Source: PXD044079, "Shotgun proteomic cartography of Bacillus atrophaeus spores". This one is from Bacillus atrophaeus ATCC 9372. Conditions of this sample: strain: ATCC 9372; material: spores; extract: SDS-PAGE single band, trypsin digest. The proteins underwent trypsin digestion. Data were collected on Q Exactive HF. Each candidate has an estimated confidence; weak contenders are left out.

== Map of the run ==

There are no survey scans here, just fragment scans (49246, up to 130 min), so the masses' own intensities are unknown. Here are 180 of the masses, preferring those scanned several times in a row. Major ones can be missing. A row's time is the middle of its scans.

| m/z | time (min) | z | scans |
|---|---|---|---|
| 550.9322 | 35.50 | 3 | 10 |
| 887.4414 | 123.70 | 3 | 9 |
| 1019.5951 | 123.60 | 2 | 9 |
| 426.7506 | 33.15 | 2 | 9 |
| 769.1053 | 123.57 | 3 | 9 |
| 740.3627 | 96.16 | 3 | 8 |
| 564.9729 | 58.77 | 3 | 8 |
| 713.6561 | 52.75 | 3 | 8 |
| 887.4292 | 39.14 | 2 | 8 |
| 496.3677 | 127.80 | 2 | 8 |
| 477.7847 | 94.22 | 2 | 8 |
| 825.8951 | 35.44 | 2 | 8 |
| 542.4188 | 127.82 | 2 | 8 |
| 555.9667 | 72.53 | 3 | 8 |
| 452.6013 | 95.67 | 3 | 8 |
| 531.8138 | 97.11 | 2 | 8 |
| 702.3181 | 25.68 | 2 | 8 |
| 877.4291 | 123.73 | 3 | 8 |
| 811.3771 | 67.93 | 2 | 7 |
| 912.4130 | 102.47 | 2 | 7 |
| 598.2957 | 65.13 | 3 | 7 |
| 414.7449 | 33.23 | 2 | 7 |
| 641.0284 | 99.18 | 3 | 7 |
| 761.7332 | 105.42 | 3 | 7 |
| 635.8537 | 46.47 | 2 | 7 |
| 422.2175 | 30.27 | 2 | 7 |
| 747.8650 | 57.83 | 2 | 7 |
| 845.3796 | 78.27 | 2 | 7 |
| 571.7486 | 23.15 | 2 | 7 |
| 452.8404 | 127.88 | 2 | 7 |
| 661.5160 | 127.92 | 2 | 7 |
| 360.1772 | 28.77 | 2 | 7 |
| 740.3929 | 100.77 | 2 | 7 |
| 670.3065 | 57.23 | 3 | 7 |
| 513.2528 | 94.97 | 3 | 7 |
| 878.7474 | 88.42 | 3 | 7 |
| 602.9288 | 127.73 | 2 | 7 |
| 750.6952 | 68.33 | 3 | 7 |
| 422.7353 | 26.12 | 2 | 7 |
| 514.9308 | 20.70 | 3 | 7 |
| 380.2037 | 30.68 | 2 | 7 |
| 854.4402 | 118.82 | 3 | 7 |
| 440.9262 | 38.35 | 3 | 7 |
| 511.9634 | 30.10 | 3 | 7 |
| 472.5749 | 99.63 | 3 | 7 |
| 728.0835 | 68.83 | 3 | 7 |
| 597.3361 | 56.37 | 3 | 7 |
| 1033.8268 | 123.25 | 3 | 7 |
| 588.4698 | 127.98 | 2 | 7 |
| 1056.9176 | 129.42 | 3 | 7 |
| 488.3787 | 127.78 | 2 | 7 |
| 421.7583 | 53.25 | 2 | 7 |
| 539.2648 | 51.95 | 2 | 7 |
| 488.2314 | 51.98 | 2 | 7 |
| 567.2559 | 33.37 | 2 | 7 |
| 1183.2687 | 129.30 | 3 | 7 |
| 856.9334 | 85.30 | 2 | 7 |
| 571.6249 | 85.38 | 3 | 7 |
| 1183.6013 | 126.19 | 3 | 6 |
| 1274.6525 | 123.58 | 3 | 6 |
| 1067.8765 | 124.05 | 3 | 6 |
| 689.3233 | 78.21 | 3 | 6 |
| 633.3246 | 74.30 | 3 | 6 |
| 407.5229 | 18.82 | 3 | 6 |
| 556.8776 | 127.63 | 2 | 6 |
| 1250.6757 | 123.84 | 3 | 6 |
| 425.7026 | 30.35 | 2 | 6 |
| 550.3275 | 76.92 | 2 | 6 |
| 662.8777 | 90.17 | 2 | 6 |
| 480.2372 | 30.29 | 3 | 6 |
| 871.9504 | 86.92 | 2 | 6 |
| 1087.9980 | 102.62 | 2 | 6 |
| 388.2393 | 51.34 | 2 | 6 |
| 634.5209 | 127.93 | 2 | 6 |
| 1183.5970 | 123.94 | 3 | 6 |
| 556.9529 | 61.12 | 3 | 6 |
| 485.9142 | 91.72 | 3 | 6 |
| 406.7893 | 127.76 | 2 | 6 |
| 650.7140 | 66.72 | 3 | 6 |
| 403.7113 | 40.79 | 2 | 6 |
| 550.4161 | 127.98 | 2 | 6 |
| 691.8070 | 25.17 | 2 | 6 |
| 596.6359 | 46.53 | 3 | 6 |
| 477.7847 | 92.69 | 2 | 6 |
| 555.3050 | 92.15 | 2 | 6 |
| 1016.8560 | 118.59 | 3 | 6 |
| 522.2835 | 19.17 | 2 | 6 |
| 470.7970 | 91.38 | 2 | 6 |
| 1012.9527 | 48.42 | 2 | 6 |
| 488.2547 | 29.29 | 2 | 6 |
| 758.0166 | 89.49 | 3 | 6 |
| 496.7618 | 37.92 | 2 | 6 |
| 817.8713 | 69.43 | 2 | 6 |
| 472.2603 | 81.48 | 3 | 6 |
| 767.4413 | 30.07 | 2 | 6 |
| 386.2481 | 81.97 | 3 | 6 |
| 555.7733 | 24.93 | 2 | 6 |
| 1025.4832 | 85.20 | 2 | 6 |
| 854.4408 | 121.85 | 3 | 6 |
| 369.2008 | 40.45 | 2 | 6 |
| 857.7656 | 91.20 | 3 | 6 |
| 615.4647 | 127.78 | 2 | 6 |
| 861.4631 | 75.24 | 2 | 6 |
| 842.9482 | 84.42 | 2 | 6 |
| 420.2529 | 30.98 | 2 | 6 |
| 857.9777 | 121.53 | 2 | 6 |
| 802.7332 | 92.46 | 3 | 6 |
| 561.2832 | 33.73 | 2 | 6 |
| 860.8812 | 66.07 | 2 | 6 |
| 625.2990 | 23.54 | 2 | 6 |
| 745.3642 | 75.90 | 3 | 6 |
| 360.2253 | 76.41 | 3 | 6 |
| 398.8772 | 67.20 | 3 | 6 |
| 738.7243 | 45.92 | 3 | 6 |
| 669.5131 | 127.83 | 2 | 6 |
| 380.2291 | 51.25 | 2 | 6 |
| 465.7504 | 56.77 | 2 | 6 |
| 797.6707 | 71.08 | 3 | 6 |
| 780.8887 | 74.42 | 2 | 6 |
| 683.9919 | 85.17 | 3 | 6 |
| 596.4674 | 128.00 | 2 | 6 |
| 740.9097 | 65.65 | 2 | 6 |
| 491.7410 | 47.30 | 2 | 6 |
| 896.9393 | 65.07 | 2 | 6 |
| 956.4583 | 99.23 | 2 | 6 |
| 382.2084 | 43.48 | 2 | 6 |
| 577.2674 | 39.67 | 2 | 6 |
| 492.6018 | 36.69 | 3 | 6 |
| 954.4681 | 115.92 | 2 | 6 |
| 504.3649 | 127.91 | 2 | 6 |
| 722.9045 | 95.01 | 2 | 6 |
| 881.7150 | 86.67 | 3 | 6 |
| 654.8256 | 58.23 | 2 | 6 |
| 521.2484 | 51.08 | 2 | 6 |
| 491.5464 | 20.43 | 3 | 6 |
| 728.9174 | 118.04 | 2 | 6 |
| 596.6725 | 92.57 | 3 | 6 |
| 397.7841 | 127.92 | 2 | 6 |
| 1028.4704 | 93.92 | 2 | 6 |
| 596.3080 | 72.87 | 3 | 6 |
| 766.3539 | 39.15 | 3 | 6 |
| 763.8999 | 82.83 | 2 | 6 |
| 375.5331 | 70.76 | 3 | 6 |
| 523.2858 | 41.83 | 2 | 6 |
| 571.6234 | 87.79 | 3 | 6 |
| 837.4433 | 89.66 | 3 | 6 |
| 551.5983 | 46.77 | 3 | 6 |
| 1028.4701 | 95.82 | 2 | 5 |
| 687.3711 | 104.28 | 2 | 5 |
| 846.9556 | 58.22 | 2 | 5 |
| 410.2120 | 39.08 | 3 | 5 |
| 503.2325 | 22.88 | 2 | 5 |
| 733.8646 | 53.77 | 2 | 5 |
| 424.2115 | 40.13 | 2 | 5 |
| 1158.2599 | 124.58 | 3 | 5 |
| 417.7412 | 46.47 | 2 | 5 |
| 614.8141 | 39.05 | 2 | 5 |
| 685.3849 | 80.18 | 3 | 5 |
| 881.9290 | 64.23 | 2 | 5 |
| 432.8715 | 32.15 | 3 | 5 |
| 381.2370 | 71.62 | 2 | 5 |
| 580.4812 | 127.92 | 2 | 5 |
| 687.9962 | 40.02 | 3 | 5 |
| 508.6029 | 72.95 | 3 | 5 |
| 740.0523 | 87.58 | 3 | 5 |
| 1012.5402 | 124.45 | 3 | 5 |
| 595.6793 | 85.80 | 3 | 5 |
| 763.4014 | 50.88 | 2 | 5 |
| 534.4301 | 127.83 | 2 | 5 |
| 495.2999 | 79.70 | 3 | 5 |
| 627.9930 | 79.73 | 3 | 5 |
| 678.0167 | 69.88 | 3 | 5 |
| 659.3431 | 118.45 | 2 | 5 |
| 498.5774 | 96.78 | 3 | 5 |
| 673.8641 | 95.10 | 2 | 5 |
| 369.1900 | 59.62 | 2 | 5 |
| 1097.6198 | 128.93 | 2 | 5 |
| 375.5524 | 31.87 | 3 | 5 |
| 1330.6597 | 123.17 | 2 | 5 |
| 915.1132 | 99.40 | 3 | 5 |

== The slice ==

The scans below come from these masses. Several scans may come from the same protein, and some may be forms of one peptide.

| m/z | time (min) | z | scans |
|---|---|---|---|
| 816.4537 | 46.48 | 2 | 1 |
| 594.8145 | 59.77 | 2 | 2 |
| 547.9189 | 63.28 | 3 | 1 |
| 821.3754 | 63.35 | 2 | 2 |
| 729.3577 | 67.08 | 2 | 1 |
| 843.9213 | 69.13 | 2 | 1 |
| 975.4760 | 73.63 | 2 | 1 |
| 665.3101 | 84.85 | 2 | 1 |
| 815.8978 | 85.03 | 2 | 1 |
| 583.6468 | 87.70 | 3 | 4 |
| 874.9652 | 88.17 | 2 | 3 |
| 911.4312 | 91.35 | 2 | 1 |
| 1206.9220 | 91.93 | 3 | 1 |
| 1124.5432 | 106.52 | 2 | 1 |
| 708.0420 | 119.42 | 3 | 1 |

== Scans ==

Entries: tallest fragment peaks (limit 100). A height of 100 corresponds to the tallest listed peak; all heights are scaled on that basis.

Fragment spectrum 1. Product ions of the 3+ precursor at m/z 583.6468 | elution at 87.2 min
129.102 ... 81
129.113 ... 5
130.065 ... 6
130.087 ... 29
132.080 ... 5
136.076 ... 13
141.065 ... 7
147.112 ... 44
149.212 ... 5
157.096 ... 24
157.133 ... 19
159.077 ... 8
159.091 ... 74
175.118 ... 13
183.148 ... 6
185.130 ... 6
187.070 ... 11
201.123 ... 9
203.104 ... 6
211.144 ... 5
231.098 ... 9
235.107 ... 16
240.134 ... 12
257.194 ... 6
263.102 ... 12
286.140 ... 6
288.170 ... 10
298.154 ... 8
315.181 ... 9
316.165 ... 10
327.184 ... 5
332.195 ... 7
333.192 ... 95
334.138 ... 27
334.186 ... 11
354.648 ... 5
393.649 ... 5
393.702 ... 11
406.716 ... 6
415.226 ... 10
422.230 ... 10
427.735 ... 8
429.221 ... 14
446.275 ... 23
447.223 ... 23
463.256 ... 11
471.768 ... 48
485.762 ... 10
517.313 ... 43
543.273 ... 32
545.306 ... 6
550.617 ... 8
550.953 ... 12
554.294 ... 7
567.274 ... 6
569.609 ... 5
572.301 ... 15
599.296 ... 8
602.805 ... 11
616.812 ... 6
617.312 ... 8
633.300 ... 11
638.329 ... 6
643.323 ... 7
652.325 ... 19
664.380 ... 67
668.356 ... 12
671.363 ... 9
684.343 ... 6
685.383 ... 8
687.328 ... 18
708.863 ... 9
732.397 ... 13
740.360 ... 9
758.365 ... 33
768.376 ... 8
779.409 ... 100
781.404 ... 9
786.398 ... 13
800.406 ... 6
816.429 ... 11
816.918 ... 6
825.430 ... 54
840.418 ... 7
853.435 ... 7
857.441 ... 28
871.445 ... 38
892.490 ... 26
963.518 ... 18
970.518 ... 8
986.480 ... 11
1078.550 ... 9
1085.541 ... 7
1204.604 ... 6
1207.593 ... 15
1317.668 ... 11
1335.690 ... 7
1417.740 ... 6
Peak identities: 779.409: y6, 333.192: y2, 129.102: a2, 159.091: W immonium, 664.380: y5, 825.430: y14(2+), 147.112: y1, 517.313: y4, 543.273: b10(2+), 130.087: y1-NH3, 857.441: b8, 334.138: internal DFA, 892.490: y7, 157.096: b2, 446.275: y3, 447.223: internal ALDF, 652.325: b12(2+), 963.518: y8, 235.107: internal DF-CO, 1207.593: y10, 429.221: b8(2+), 732.397: y12(2+), 786.398: b7, 550.953: y14(3+) M+1, 263.102: internal DF, 668.356: y11(2+), 1317.668: y11-H2O, 393.702: b7(2+), 816.429: y14-H2O(2+), 187.070: internal GE, 316.165: y2-NH3, 485.762: b9(2+), 1078.550: y9, 315.181: y2-H2O, 708.863: b13(2+), 671.363: b6, 159.077: internal GE-CO, 550.617: y14(3+), 970.518: b9, 768.376: b7-H2O, 617.312: b11(2+) M+1, 332.195: internal FAL, 1085.541: b10, 643.323: b12-H2O(2+), 1335.690: y11, 840.418: b8-NH3, 816.918: y14-NH3(2+), 616.812: b11(2+), 286.140: b3, 327.184: b6-H2O(2+)
Likeliest peptide: VGEKKEDALDFALWK 0.99
Protein: Cysteine--tRNA ligase (cysS, A0ABM5M3E5)

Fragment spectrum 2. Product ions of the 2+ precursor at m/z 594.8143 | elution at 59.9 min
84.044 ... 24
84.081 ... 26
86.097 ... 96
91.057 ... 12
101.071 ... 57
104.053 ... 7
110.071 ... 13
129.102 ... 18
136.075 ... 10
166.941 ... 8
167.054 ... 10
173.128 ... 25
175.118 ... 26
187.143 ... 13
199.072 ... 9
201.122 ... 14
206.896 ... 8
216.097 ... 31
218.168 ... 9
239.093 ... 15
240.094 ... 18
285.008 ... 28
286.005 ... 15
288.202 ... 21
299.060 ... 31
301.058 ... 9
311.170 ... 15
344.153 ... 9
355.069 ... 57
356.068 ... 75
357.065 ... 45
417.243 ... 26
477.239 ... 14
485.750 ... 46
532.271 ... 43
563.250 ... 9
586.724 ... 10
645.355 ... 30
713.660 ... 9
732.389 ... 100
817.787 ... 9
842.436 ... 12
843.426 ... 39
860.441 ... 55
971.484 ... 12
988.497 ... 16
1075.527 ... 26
Peak identities: 732.389: y6, 86.097: L/I immonium, 101.071: Q immonium, 860.441: y7, 485.750: y8-H2O(2+), 532.271: y4, 843.426: y7-NH3, 216.097: internal SQ, 645.355: y5, 175.118: y1, 1075.527: y9, 417.243: y3, 173.128: a2, 84.044: E-H2O immonium, 288.202: y2, 988.497: y8, 311.170: b3-H2O, 201.122: b2, 842.436: y7-H2O, 971.484: y8-NH3, 344.153: internal SQQ
Likeliest peptide: LSQQSIDELR 0.99
Protein: Cysteine--tRNA ligase (cysS, A0ABM5M3E5)

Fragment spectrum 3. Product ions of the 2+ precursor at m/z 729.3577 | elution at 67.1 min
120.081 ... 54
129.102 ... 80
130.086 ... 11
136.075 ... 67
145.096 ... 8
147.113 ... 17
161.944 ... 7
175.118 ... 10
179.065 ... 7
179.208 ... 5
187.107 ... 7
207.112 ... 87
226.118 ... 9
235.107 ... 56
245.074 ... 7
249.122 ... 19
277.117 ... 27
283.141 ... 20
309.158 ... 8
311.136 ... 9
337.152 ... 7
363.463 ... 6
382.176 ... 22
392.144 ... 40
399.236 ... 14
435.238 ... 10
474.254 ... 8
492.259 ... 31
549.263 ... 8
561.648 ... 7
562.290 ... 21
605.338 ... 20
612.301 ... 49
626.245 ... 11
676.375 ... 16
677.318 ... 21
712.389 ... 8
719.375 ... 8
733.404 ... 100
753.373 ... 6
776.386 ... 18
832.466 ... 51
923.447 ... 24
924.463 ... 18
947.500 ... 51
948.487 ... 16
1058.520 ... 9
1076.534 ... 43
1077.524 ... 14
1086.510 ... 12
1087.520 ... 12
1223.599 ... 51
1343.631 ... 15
Peak identities: 733.404: y7, 207.112: a2, 129.102: y1-H2O, 136.075: Y immonium, 235.107: b2, 120.081: F immonium, 947.500: y9, 1223.599: y11, 832.466: y8, 612.301: y11(2+), 1076.534: y10, 392.144: internal FED, 492.259: y4, 277.117: internal FE, 382.176: b3, 283.141: internal YF-CO, 605.338: y5, 249.122: internal FE-CO, 147.113: y1, 676.375: y6, 626.245: b5, 130.086: y1-NH3, 435.238: y3, 311.136: internal YF, 1058.520: y10-H2O, 474.254: y9(2+), 245.074: internal ED
Likeliest peptide: AYFEDVGALGC(cam)KK 0.99
Protein: Cysteine--tRNA ligase (cysS, A0ABM5M3E5)
Apparently also in the isolation window: GNKVDVVKGEAYFVDSNSVR, 3+, precursor 728.37. Ions: 175.118: y1, 399.236: b4, 562.290: y5, 677.318: y6, 776.386: y7

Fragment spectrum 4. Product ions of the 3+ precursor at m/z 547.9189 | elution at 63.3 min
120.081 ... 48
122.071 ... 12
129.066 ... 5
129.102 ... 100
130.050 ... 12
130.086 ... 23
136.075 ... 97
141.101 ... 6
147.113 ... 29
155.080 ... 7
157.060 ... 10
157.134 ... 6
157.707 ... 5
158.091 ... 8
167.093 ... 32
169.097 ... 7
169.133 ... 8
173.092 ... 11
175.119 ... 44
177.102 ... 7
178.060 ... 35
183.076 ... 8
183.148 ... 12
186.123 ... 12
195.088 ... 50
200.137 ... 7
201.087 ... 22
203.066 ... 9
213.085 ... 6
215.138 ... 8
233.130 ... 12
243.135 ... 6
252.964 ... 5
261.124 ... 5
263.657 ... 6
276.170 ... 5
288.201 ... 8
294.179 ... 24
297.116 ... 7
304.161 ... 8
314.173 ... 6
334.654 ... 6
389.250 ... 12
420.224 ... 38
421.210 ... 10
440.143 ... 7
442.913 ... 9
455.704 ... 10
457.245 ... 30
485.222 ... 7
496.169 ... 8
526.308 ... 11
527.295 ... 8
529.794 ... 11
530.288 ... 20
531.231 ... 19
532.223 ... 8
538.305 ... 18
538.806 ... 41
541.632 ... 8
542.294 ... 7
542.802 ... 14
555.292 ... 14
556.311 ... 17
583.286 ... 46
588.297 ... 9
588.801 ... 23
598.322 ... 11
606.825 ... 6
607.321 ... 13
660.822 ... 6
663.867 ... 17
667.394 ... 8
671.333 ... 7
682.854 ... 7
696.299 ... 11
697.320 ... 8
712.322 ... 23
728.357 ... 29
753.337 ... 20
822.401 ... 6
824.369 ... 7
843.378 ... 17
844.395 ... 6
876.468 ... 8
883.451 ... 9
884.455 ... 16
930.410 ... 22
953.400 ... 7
Peak identities: 129.102: y1-H2O, 136.075: Y immonium, 120.081: F immonium, 583.286: b5, 420.224: b4, 457.245: y3, 147.113: y1, 728.357: y6, 294.179: y2, 712.322: b6, 130.086: y1-NH3, 930.410: y8, 556.311: y4, 843.378: y7, 555.292: a5, 186.123: b2, 953.400: b9-H2O, 671.333: y5, 169.097: b2-NH3, 276.170: y2-H2O
Likeliest peptide: KGYAYESDGDVYFK 0.99
Protein: Cysteine--tRNA ligase (cysS, A0ABM5M3E5)

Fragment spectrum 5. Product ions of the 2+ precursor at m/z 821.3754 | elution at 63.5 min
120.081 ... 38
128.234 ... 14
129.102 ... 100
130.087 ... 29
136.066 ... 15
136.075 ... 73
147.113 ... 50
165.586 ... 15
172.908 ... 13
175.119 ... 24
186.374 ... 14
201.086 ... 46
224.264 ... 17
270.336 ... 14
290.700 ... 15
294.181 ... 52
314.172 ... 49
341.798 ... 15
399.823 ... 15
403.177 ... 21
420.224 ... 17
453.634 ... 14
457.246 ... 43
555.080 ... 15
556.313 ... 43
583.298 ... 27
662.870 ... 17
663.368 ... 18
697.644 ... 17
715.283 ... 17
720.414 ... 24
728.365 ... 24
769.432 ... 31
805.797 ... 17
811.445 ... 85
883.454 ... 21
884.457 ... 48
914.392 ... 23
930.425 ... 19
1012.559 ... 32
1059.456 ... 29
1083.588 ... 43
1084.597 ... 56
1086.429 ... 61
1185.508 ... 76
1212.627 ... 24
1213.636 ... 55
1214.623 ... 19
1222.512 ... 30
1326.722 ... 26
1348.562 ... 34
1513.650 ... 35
The same neutral mass as scan 4, in a different charge state and at about the same time. Recurring here: scan 4's b4, b5, y1, y2, y3, y4, y6 and y8.
Peak identities: 129.102: y1-H2O, 1185.508: b11, 136.075: Y immonium, 1086.429: b10, 294.181: y2, 147.113: y1, 556.313: y4, 457.246: y3, 120.081: F immonium, 1513.650: y13, 1348.562: b12, 1222.512: y10, 1059.456: y9, 130.087: y1-NH3, 583.298: b5, 728.365: y6, 914.392: b8, 930.425: y8, 420.224: b4
Likeliest peptide: KGYAYESDGDVYFK 0.99
Protein: Cysteine--tRNA ligase (cysS, A0ABM5M3E5)

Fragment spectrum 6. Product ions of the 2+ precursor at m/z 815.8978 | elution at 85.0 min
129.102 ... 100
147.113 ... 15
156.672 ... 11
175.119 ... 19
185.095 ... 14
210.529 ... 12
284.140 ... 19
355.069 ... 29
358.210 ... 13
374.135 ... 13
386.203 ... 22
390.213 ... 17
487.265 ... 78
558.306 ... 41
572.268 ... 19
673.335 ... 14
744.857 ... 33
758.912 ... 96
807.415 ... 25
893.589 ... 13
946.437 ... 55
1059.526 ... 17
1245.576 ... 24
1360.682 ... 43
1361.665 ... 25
Peak identities: 129.102: y1-H2O, 487.265: y4, 946.437: y8, 558.306: y5, 744.857: y13(2+), 1245.576: y11, 386.203: b4, 284.140: internal PW, 572.268: b6, 390.213: y3, 1059.526: y9, 147.113: y1, 673.335: y6, 358.210: a4
Likeliest peptide: AAKDGEISWDAPWGK 0.99
Protein: Cysteine--tRNA ligase (cysS, A0ABM5M3E5)

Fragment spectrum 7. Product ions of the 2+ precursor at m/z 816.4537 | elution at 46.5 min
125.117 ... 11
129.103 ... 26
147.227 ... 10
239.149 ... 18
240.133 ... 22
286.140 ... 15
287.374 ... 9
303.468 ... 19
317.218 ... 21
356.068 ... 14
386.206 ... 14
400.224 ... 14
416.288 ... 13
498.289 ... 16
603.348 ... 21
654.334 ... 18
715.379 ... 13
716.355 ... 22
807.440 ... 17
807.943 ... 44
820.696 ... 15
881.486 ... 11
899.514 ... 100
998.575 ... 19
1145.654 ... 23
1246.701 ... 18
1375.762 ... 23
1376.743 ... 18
Peak identities: 899.514: y8, 807.943: prec-NH3(2+), 129.103: y1-H2O, 1375.762: y12, 1145.654: y10, 240.133: b2-NH3, 716.355: b6-NH3, 998.575: y9, 239.149: b2-H2O, 1246.701: y11, 807.440: prec-H2O(2+), 386.206: b3, 715.379: b6-H2O
Likeliest peptide: QKETFVPLEEGKVK 0.90
Protein: Cysteine--tRNA ligase (cysS, A0ABM5M3E5)

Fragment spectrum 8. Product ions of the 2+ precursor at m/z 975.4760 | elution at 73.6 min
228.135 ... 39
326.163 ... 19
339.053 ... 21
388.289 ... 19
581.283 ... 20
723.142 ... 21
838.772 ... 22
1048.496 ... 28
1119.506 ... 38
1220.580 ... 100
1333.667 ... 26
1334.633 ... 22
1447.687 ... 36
Peak identities: 1220.580: y10, 228.135: b2, 1048.496: y8, 1333.667: y11, 388.289: y3
Likeliest peptide: LNSSTNLTADDDEWLKK 0.90
Protein: Cysteine--tRNA ligase (cysS, A0ABM5M3E5)

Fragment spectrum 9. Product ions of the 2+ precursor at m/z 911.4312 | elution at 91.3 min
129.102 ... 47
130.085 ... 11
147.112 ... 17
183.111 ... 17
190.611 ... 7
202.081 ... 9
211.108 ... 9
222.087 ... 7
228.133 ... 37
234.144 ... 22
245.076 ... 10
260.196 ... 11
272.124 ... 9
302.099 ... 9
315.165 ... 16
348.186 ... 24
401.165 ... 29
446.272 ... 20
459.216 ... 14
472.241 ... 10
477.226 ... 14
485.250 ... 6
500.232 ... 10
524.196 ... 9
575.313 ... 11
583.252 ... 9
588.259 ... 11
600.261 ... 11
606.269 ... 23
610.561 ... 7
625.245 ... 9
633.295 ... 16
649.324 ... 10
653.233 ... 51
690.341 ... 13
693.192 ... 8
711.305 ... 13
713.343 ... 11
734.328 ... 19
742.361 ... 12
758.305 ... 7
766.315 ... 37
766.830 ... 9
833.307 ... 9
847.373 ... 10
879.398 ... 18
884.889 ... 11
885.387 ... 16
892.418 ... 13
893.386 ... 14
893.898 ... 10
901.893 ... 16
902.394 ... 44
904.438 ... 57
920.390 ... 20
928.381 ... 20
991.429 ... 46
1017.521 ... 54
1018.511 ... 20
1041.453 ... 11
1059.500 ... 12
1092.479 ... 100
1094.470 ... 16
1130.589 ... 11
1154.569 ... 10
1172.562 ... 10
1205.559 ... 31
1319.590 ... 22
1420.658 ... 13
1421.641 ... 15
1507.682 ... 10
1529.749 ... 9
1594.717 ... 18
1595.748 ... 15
Relative to scan 8, the neutral mass is about 128.09 Da lighter. Shared peaks include scan 8's b2. Moved by the same mass: scan 8's y3 to 260.196 (y2 here), y8 to 920.390 (y7 here), y10 to 1092.479 (y9 here), y11 to 1205.559 (y10 here).
Peak identities: 1092.479: y9, 129.102: y1-H2O, 991.429: y8, 902.394: y7-H2O, 228.133: b2, 1205.559: y10, 1319.590: y11, 446.272: y3, 920.390: y7, 1594.717: y14, 147.112: y1, 315.165: b3, 690.341: y5, 1420.658: y12, 260.196: y2, 130.085: y1-NH3, 575.313: y4, 713.343: b7-NH3, 600.261: b6-NH3, 1507.682: y13, 211.108: b2-NH3, 302.099: internal ADD
Likeliest peptide: LNSSTNLTADDDEWLK 0.99
Protein: Cysteine--tRNA ligase (cysS, A0ABM5M3E5)

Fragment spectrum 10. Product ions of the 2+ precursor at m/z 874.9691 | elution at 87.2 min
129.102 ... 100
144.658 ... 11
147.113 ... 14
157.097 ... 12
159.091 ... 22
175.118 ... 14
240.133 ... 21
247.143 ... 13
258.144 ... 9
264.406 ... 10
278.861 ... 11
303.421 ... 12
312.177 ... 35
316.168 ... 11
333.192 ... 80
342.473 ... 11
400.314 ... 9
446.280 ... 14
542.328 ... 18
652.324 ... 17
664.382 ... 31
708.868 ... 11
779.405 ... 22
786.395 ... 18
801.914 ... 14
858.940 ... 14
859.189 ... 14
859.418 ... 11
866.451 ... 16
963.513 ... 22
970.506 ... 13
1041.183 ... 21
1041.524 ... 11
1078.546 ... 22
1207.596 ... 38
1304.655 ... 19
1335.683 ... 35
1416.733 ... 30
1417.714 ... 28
Same neutral mass as scan 1, in a different charge state and at about the same time. Shared peaks include that scan's y2, y3, y5, y6, y8, y9, y10 and y11.
Peak identities: 129.102: a2, 333.192: y2, 1207.596: y10, 1335.683: y11, 664.382: y5, 1416.733: b13, 1078.546: y9, 963.513: y8, 779.405: y6, 159.091: W immonium, 542.328: b5, 786.395: b7, 652.324: b12(2+), 866.451: prec-NH3(2+), 446.280: y3, 147.113: y1, 801.914: b14(2+), 970.506: b9, 157.097: b2, 708.868: b13(2+), 316.168: y2-NH3, 258.144: a3
Likeliest peptide: VGEKKEDALDFALWK 0.99
Protein: Cysteine--tRNA ligase (cysS, A0ABM5M3E5)

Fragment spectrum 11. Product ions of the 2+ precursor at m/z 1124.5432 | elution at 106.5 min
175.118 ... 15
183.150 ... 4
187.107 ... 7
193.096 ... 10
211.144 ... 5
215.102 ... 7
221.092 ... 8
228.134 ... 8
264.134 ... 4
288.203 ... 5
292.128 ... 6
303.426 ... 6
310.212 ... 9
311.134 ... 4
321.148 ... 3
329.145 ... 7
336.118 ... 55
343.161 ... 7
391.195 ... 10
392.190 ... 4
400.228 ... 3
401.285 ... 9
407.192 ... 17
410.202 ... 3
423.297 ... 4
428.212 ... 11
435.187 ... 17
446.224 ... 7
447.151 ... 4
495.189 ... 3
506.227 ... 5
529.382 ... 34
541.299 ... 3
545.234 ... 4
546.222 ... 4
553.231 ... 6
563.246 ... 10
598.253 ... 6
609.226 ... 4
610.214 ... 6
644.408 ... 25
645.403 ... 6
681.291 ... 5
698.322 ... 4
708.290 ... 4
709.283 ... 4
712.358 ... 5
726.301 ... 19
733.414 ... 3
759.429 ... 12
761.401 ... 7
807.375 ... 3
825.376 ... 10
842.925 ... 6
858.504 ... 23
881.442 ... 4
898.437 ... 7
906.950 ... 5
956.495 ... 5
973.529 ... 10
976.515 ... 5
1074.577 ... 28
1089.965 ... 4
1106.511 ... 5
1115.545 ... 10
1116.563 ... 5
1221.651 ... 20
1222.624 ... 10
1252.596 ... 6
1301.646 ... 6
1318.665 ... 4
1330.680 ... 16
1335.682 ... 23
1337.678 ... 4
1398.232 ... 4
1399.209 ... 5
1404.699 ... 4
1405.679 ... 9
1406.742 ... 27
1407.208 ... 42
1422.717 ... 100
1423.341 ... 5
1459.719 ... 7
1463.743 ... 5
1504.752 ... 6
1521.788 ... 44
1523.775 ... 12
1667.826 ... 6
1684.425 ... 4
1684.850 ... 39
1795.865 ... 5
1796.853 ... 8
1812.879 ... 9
Peak identities: 1422.717: y12, 336.118: b3, 1521.788: y13, 1684.850: y14, 529.382: y4, 1074.577: y9, 644.408: y5, 1335.682: y11, 858.504: y7, 1221.651: y10, 726.301: b6, 435.187: b4, 407.192: a4, 175.118: y1, 759.429: y6, 563.246: b5, 973.529: y8, 825.376: b7, 193.096: a2, 1115.545: prec-NH3(2+), 391.195: internal VQY, 1405.679: y12-NH3, 401.285: y3, 221.092: b2, 228.134: internal VQ, 1796.853: y15-NH3 M+1, 343.161: internal DVQ, 898.437: y15-NH3(2+), 761.401: y13(2+), 215.102: internal DV, 187.107: internal VS, 1504.752: y13-NH3, 1667.826: y14-NH3, 842.925: y14(2+), 292.128: internal QY, 1795.865: y15-NH3, 906.950: y15(2+), 506.227: internal YDVQ, 956.495: y16(2+), 288.203: y2, 546.222: b5-NH3, 1318.665: y11-NH3, 1404.699: y12-H2O, 709.283: b6-NH3, 545.234: b5-H2O, 264.134: internal QY-CO, 708.290: b6-H2O, 807.375: b7-H2O
Likeliest peptide: GYDVQYVSNFTDVDDKLIR at M+1 0.90
Protein: Cysteine--tRNA ligase (cysS, A0ABM5M3E5)

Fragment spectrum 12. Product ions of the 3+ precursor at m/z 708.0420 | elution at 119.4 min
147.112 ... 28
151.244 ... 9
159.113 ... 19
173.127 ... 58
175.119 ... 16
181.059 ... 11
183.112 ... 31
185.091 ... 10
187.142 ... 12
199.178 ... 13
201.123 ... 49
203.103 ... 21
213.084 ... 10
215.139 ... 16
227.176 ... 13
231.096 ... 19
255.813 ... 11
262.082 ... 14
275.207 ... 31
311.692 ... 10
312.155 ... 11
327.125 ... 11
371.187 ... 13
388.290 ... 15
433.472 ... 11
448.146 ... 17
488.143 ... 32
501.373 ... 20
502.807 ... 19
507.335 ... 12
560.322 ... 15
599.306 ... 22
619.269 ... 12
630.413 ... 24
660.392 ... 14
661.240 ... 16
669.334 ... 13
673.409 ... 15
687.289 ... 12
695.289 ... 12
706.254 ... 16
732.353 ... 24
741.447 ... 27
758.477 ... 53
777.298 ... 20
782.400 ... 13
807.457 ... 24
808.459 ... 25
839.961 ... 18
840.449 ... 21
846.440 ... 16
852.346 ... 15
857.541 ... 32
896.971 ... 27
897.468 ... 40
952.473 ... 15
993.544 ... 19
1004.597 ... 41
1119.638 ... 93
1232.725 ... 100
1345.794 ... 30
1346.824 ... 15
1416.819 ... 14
Peak identities: 1232.725: y10, 1119.638: y9, 173.127: a2, 758.477: y6, 201.123: b2, 1004.597: y8, 897.468: y15(2+) M+1, 857.541: y7, 183.112: b2-H2O, 275.207: y2, 1345.794: y11, 147.112: y1, 896.971: y15(2+), 741.447: y6-NH3, 630.413: y5, 203.103: internal TE-CO, 501.373: y4, 777.298: b7, 231.096: internal TE, 502.807: y8(2+), 839.961: y14(2+), 448.146: internal NM(ox)DA, 560.322: y9(2+), 388.290: y3, 673.409: y11(2+), 262.082: internal NM(ox), 1416.819: y12, 227.176: internal II, 199.178: internal II-CO, 312.155: b3-H2O, 213.084: internal TE-H2O
Likeliest peptide: VTENM(ox)DAIIDFVQELIKK 0.99
Protein: Cysteine--tRNA ligase (cysS, A0ABM5M3E5)

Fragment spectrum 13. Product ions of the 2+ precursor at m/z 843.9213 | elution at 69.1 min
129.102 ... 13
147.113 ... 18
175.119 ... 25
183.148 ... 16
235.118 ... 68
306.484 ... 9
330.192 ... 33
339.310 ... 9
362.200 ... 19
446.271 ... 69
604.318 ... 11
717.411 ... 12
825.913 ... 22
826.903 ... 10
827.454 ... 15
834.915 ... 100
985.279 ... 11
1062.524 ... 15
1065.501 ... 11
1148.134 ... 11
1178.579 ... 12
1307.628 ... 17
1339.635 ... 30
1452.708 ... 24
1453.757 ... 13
Peak identities: 834.915: prec-H2O(2+), 235.118: b2, 330.192: b3-H2O, 1339.635: y11, 1452.708: y12, 362.200: y3, 147.113: y1, 1307.628: b11-H2O, 1062.524: y9, 129.102: y1-H2O, 717.411: y6, 1178.579: b10-H2O, 1065.501: b9-H2O
Likeliest peptide: HPINYSEELLENTK 0.90
Protein: Cysteine--tRNA ligase (cysS, A0ABM5M3E5)

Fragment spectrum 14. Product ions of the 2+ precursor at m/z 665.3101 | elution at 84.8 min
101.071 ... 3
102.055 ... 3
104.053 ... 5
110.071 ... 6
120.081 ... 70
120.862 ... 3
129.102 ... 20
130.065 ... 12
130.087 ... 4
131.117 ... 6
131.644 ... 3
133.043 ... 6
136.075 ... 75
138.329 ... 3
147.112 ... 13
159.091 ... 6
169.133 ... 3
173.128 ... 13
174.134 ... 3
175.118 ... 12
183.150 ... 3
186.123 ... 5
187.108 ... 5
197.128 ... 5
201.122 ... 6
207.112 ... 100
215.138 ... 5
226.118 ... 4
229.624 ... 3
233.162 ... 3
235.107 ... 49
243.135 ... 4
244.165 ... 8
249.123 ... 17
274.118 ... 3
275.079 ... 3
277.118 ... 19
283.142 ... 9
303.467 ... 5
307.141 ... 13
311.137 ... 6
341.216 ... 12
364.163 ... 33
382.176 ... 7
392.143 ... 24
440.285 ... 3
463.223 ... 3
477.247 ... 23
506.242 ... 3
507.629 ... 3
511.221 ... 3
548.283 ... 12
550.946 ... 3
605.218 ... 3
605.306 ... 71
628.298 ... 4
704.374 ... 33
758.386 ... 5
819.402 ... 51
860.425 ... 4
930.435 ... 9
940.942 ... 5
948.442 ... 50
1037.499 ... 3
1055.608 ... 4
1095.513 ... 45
Against scan 3, the neutral mass is about 128.10 Da lighter. Recurring here: that scan's b2, b3 and y1. Moved by the same mass: scan 3's y3 to 307.141 (y2 here), y4 to 364.163 (y3 here), y5 to 477.247 (y4 here), y6 to 548.283 (y5 here), y7 to 605.306 (y6 here).
Peak identities: 207.112: a2, 136.075: Y immonium, 605.306: y6, 120.081: F immonium, 819.402: y8, 948.442: y9, 235.107: b2, 1095.513: y10, 364.163: y3, 704.374: y7, 392.143: internal FED, 477.247: y4, 129.102: y1-H2O, 277.118: internal FE, 249.123: internal FE-CO, 147.112: y1, 307.141: y2, 341.216: internal VGAL, 548.283: y5, 283.142: internal YF-CO, 930.435: y9-H2O, 382.176: b3, 133.043: C(cam) immonium, 311.137: internal YF, 130.087: y1-NH3, 102.055: E immonium, 511.221: b4
Likeliest peptide: AYFEDVGALGC(cam)K 0.99
Protein: Cysteine--tRNA ligase (cysS, A0ABM5M3E5)

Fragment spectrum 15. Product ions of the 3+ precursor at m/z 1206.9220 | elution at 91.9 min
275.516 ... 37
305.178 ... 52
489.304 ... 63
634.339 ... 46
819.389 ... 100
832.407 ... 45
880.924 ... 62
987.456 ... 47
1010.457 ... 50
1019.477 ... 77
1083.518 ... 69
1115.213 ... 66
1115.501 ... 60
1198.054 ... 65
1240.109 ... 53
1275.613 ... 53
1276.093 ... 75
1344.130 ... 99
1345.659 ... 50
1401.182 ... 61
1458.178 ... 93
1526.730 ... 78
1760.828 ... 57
Peak identities: 819.389: b7, 1344.130: y25(2+), 1458.178: y27(2+), 1526.730: y14, 489.304: y5, 880.924: y16(2+), 1760.828: y16, 1275.613: y24(2+), 1240.109: y23(2+), 305.178: y3, 832.407: y15(2+)
Likeliest peptide: YLGEQIDIHAGGQDLTFPHHENEIAQSEALTGK 0.90
Protein: Cysteine--tRNA ligase (cysS, A0ABM5M3E5)

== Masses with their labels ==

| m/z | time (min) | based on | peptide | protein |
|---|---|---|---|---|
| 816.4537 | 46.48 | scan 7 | QKETFVPLEEGKVK | cysS |
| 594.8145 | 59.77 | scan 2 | LSQQSIDELR | cysS |
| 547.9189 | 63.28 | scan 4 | KGYAYESDGDVYFK | cysS |
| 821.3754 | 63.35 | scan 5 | KGYAYESDGDVYFK | cysS |
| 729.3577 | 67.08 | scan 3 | AYFEDVGALGC(cam)KK | cysS |
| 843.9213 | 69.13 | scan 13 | HPINYSEELLENTK | cysS |
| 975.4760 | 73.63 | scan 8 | LNSSTNLTADDDEWLKK | cysS |
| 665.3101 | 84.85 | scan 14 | AYFEDVGALGC(cam)K | cysS |
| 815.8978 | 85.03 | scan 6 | AAKDGEISWDAPWGK | cysS |
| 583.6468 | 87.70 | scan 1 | VGEKKEDALDFALWK | cysS |
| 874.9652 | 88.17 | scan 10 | VGEKKEDALDFALWK | cysS |
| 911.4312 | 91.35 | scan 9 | LNSSTNLTADDDEWLK | cysS |
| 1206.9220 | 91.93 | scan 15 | YLGEQIDIHAGGQDLTFPHHENEIAQSEALTGK | cysS |
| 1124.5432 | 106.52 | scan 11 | GYDVQYVSNFTDVDDKLIR at M+1 | cysS |
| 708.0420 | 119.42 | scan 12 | VTENM(ox)DAIIDFVQELIKK | cysS |

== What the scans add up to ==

- Scans 1, 2, 3, 4, 5, 6, 7, 8, 9, 10, 11, 12, 13, 14 and 15: 13 peptides of Cysteine--tRNA ligase (cysS, A0ABM5M3E5). These scans cover residues 12-25, 59-77, 96-108, 115-145, 155-164, 171-200, 216-248, 300-313 and 330-346 of its 466 residues.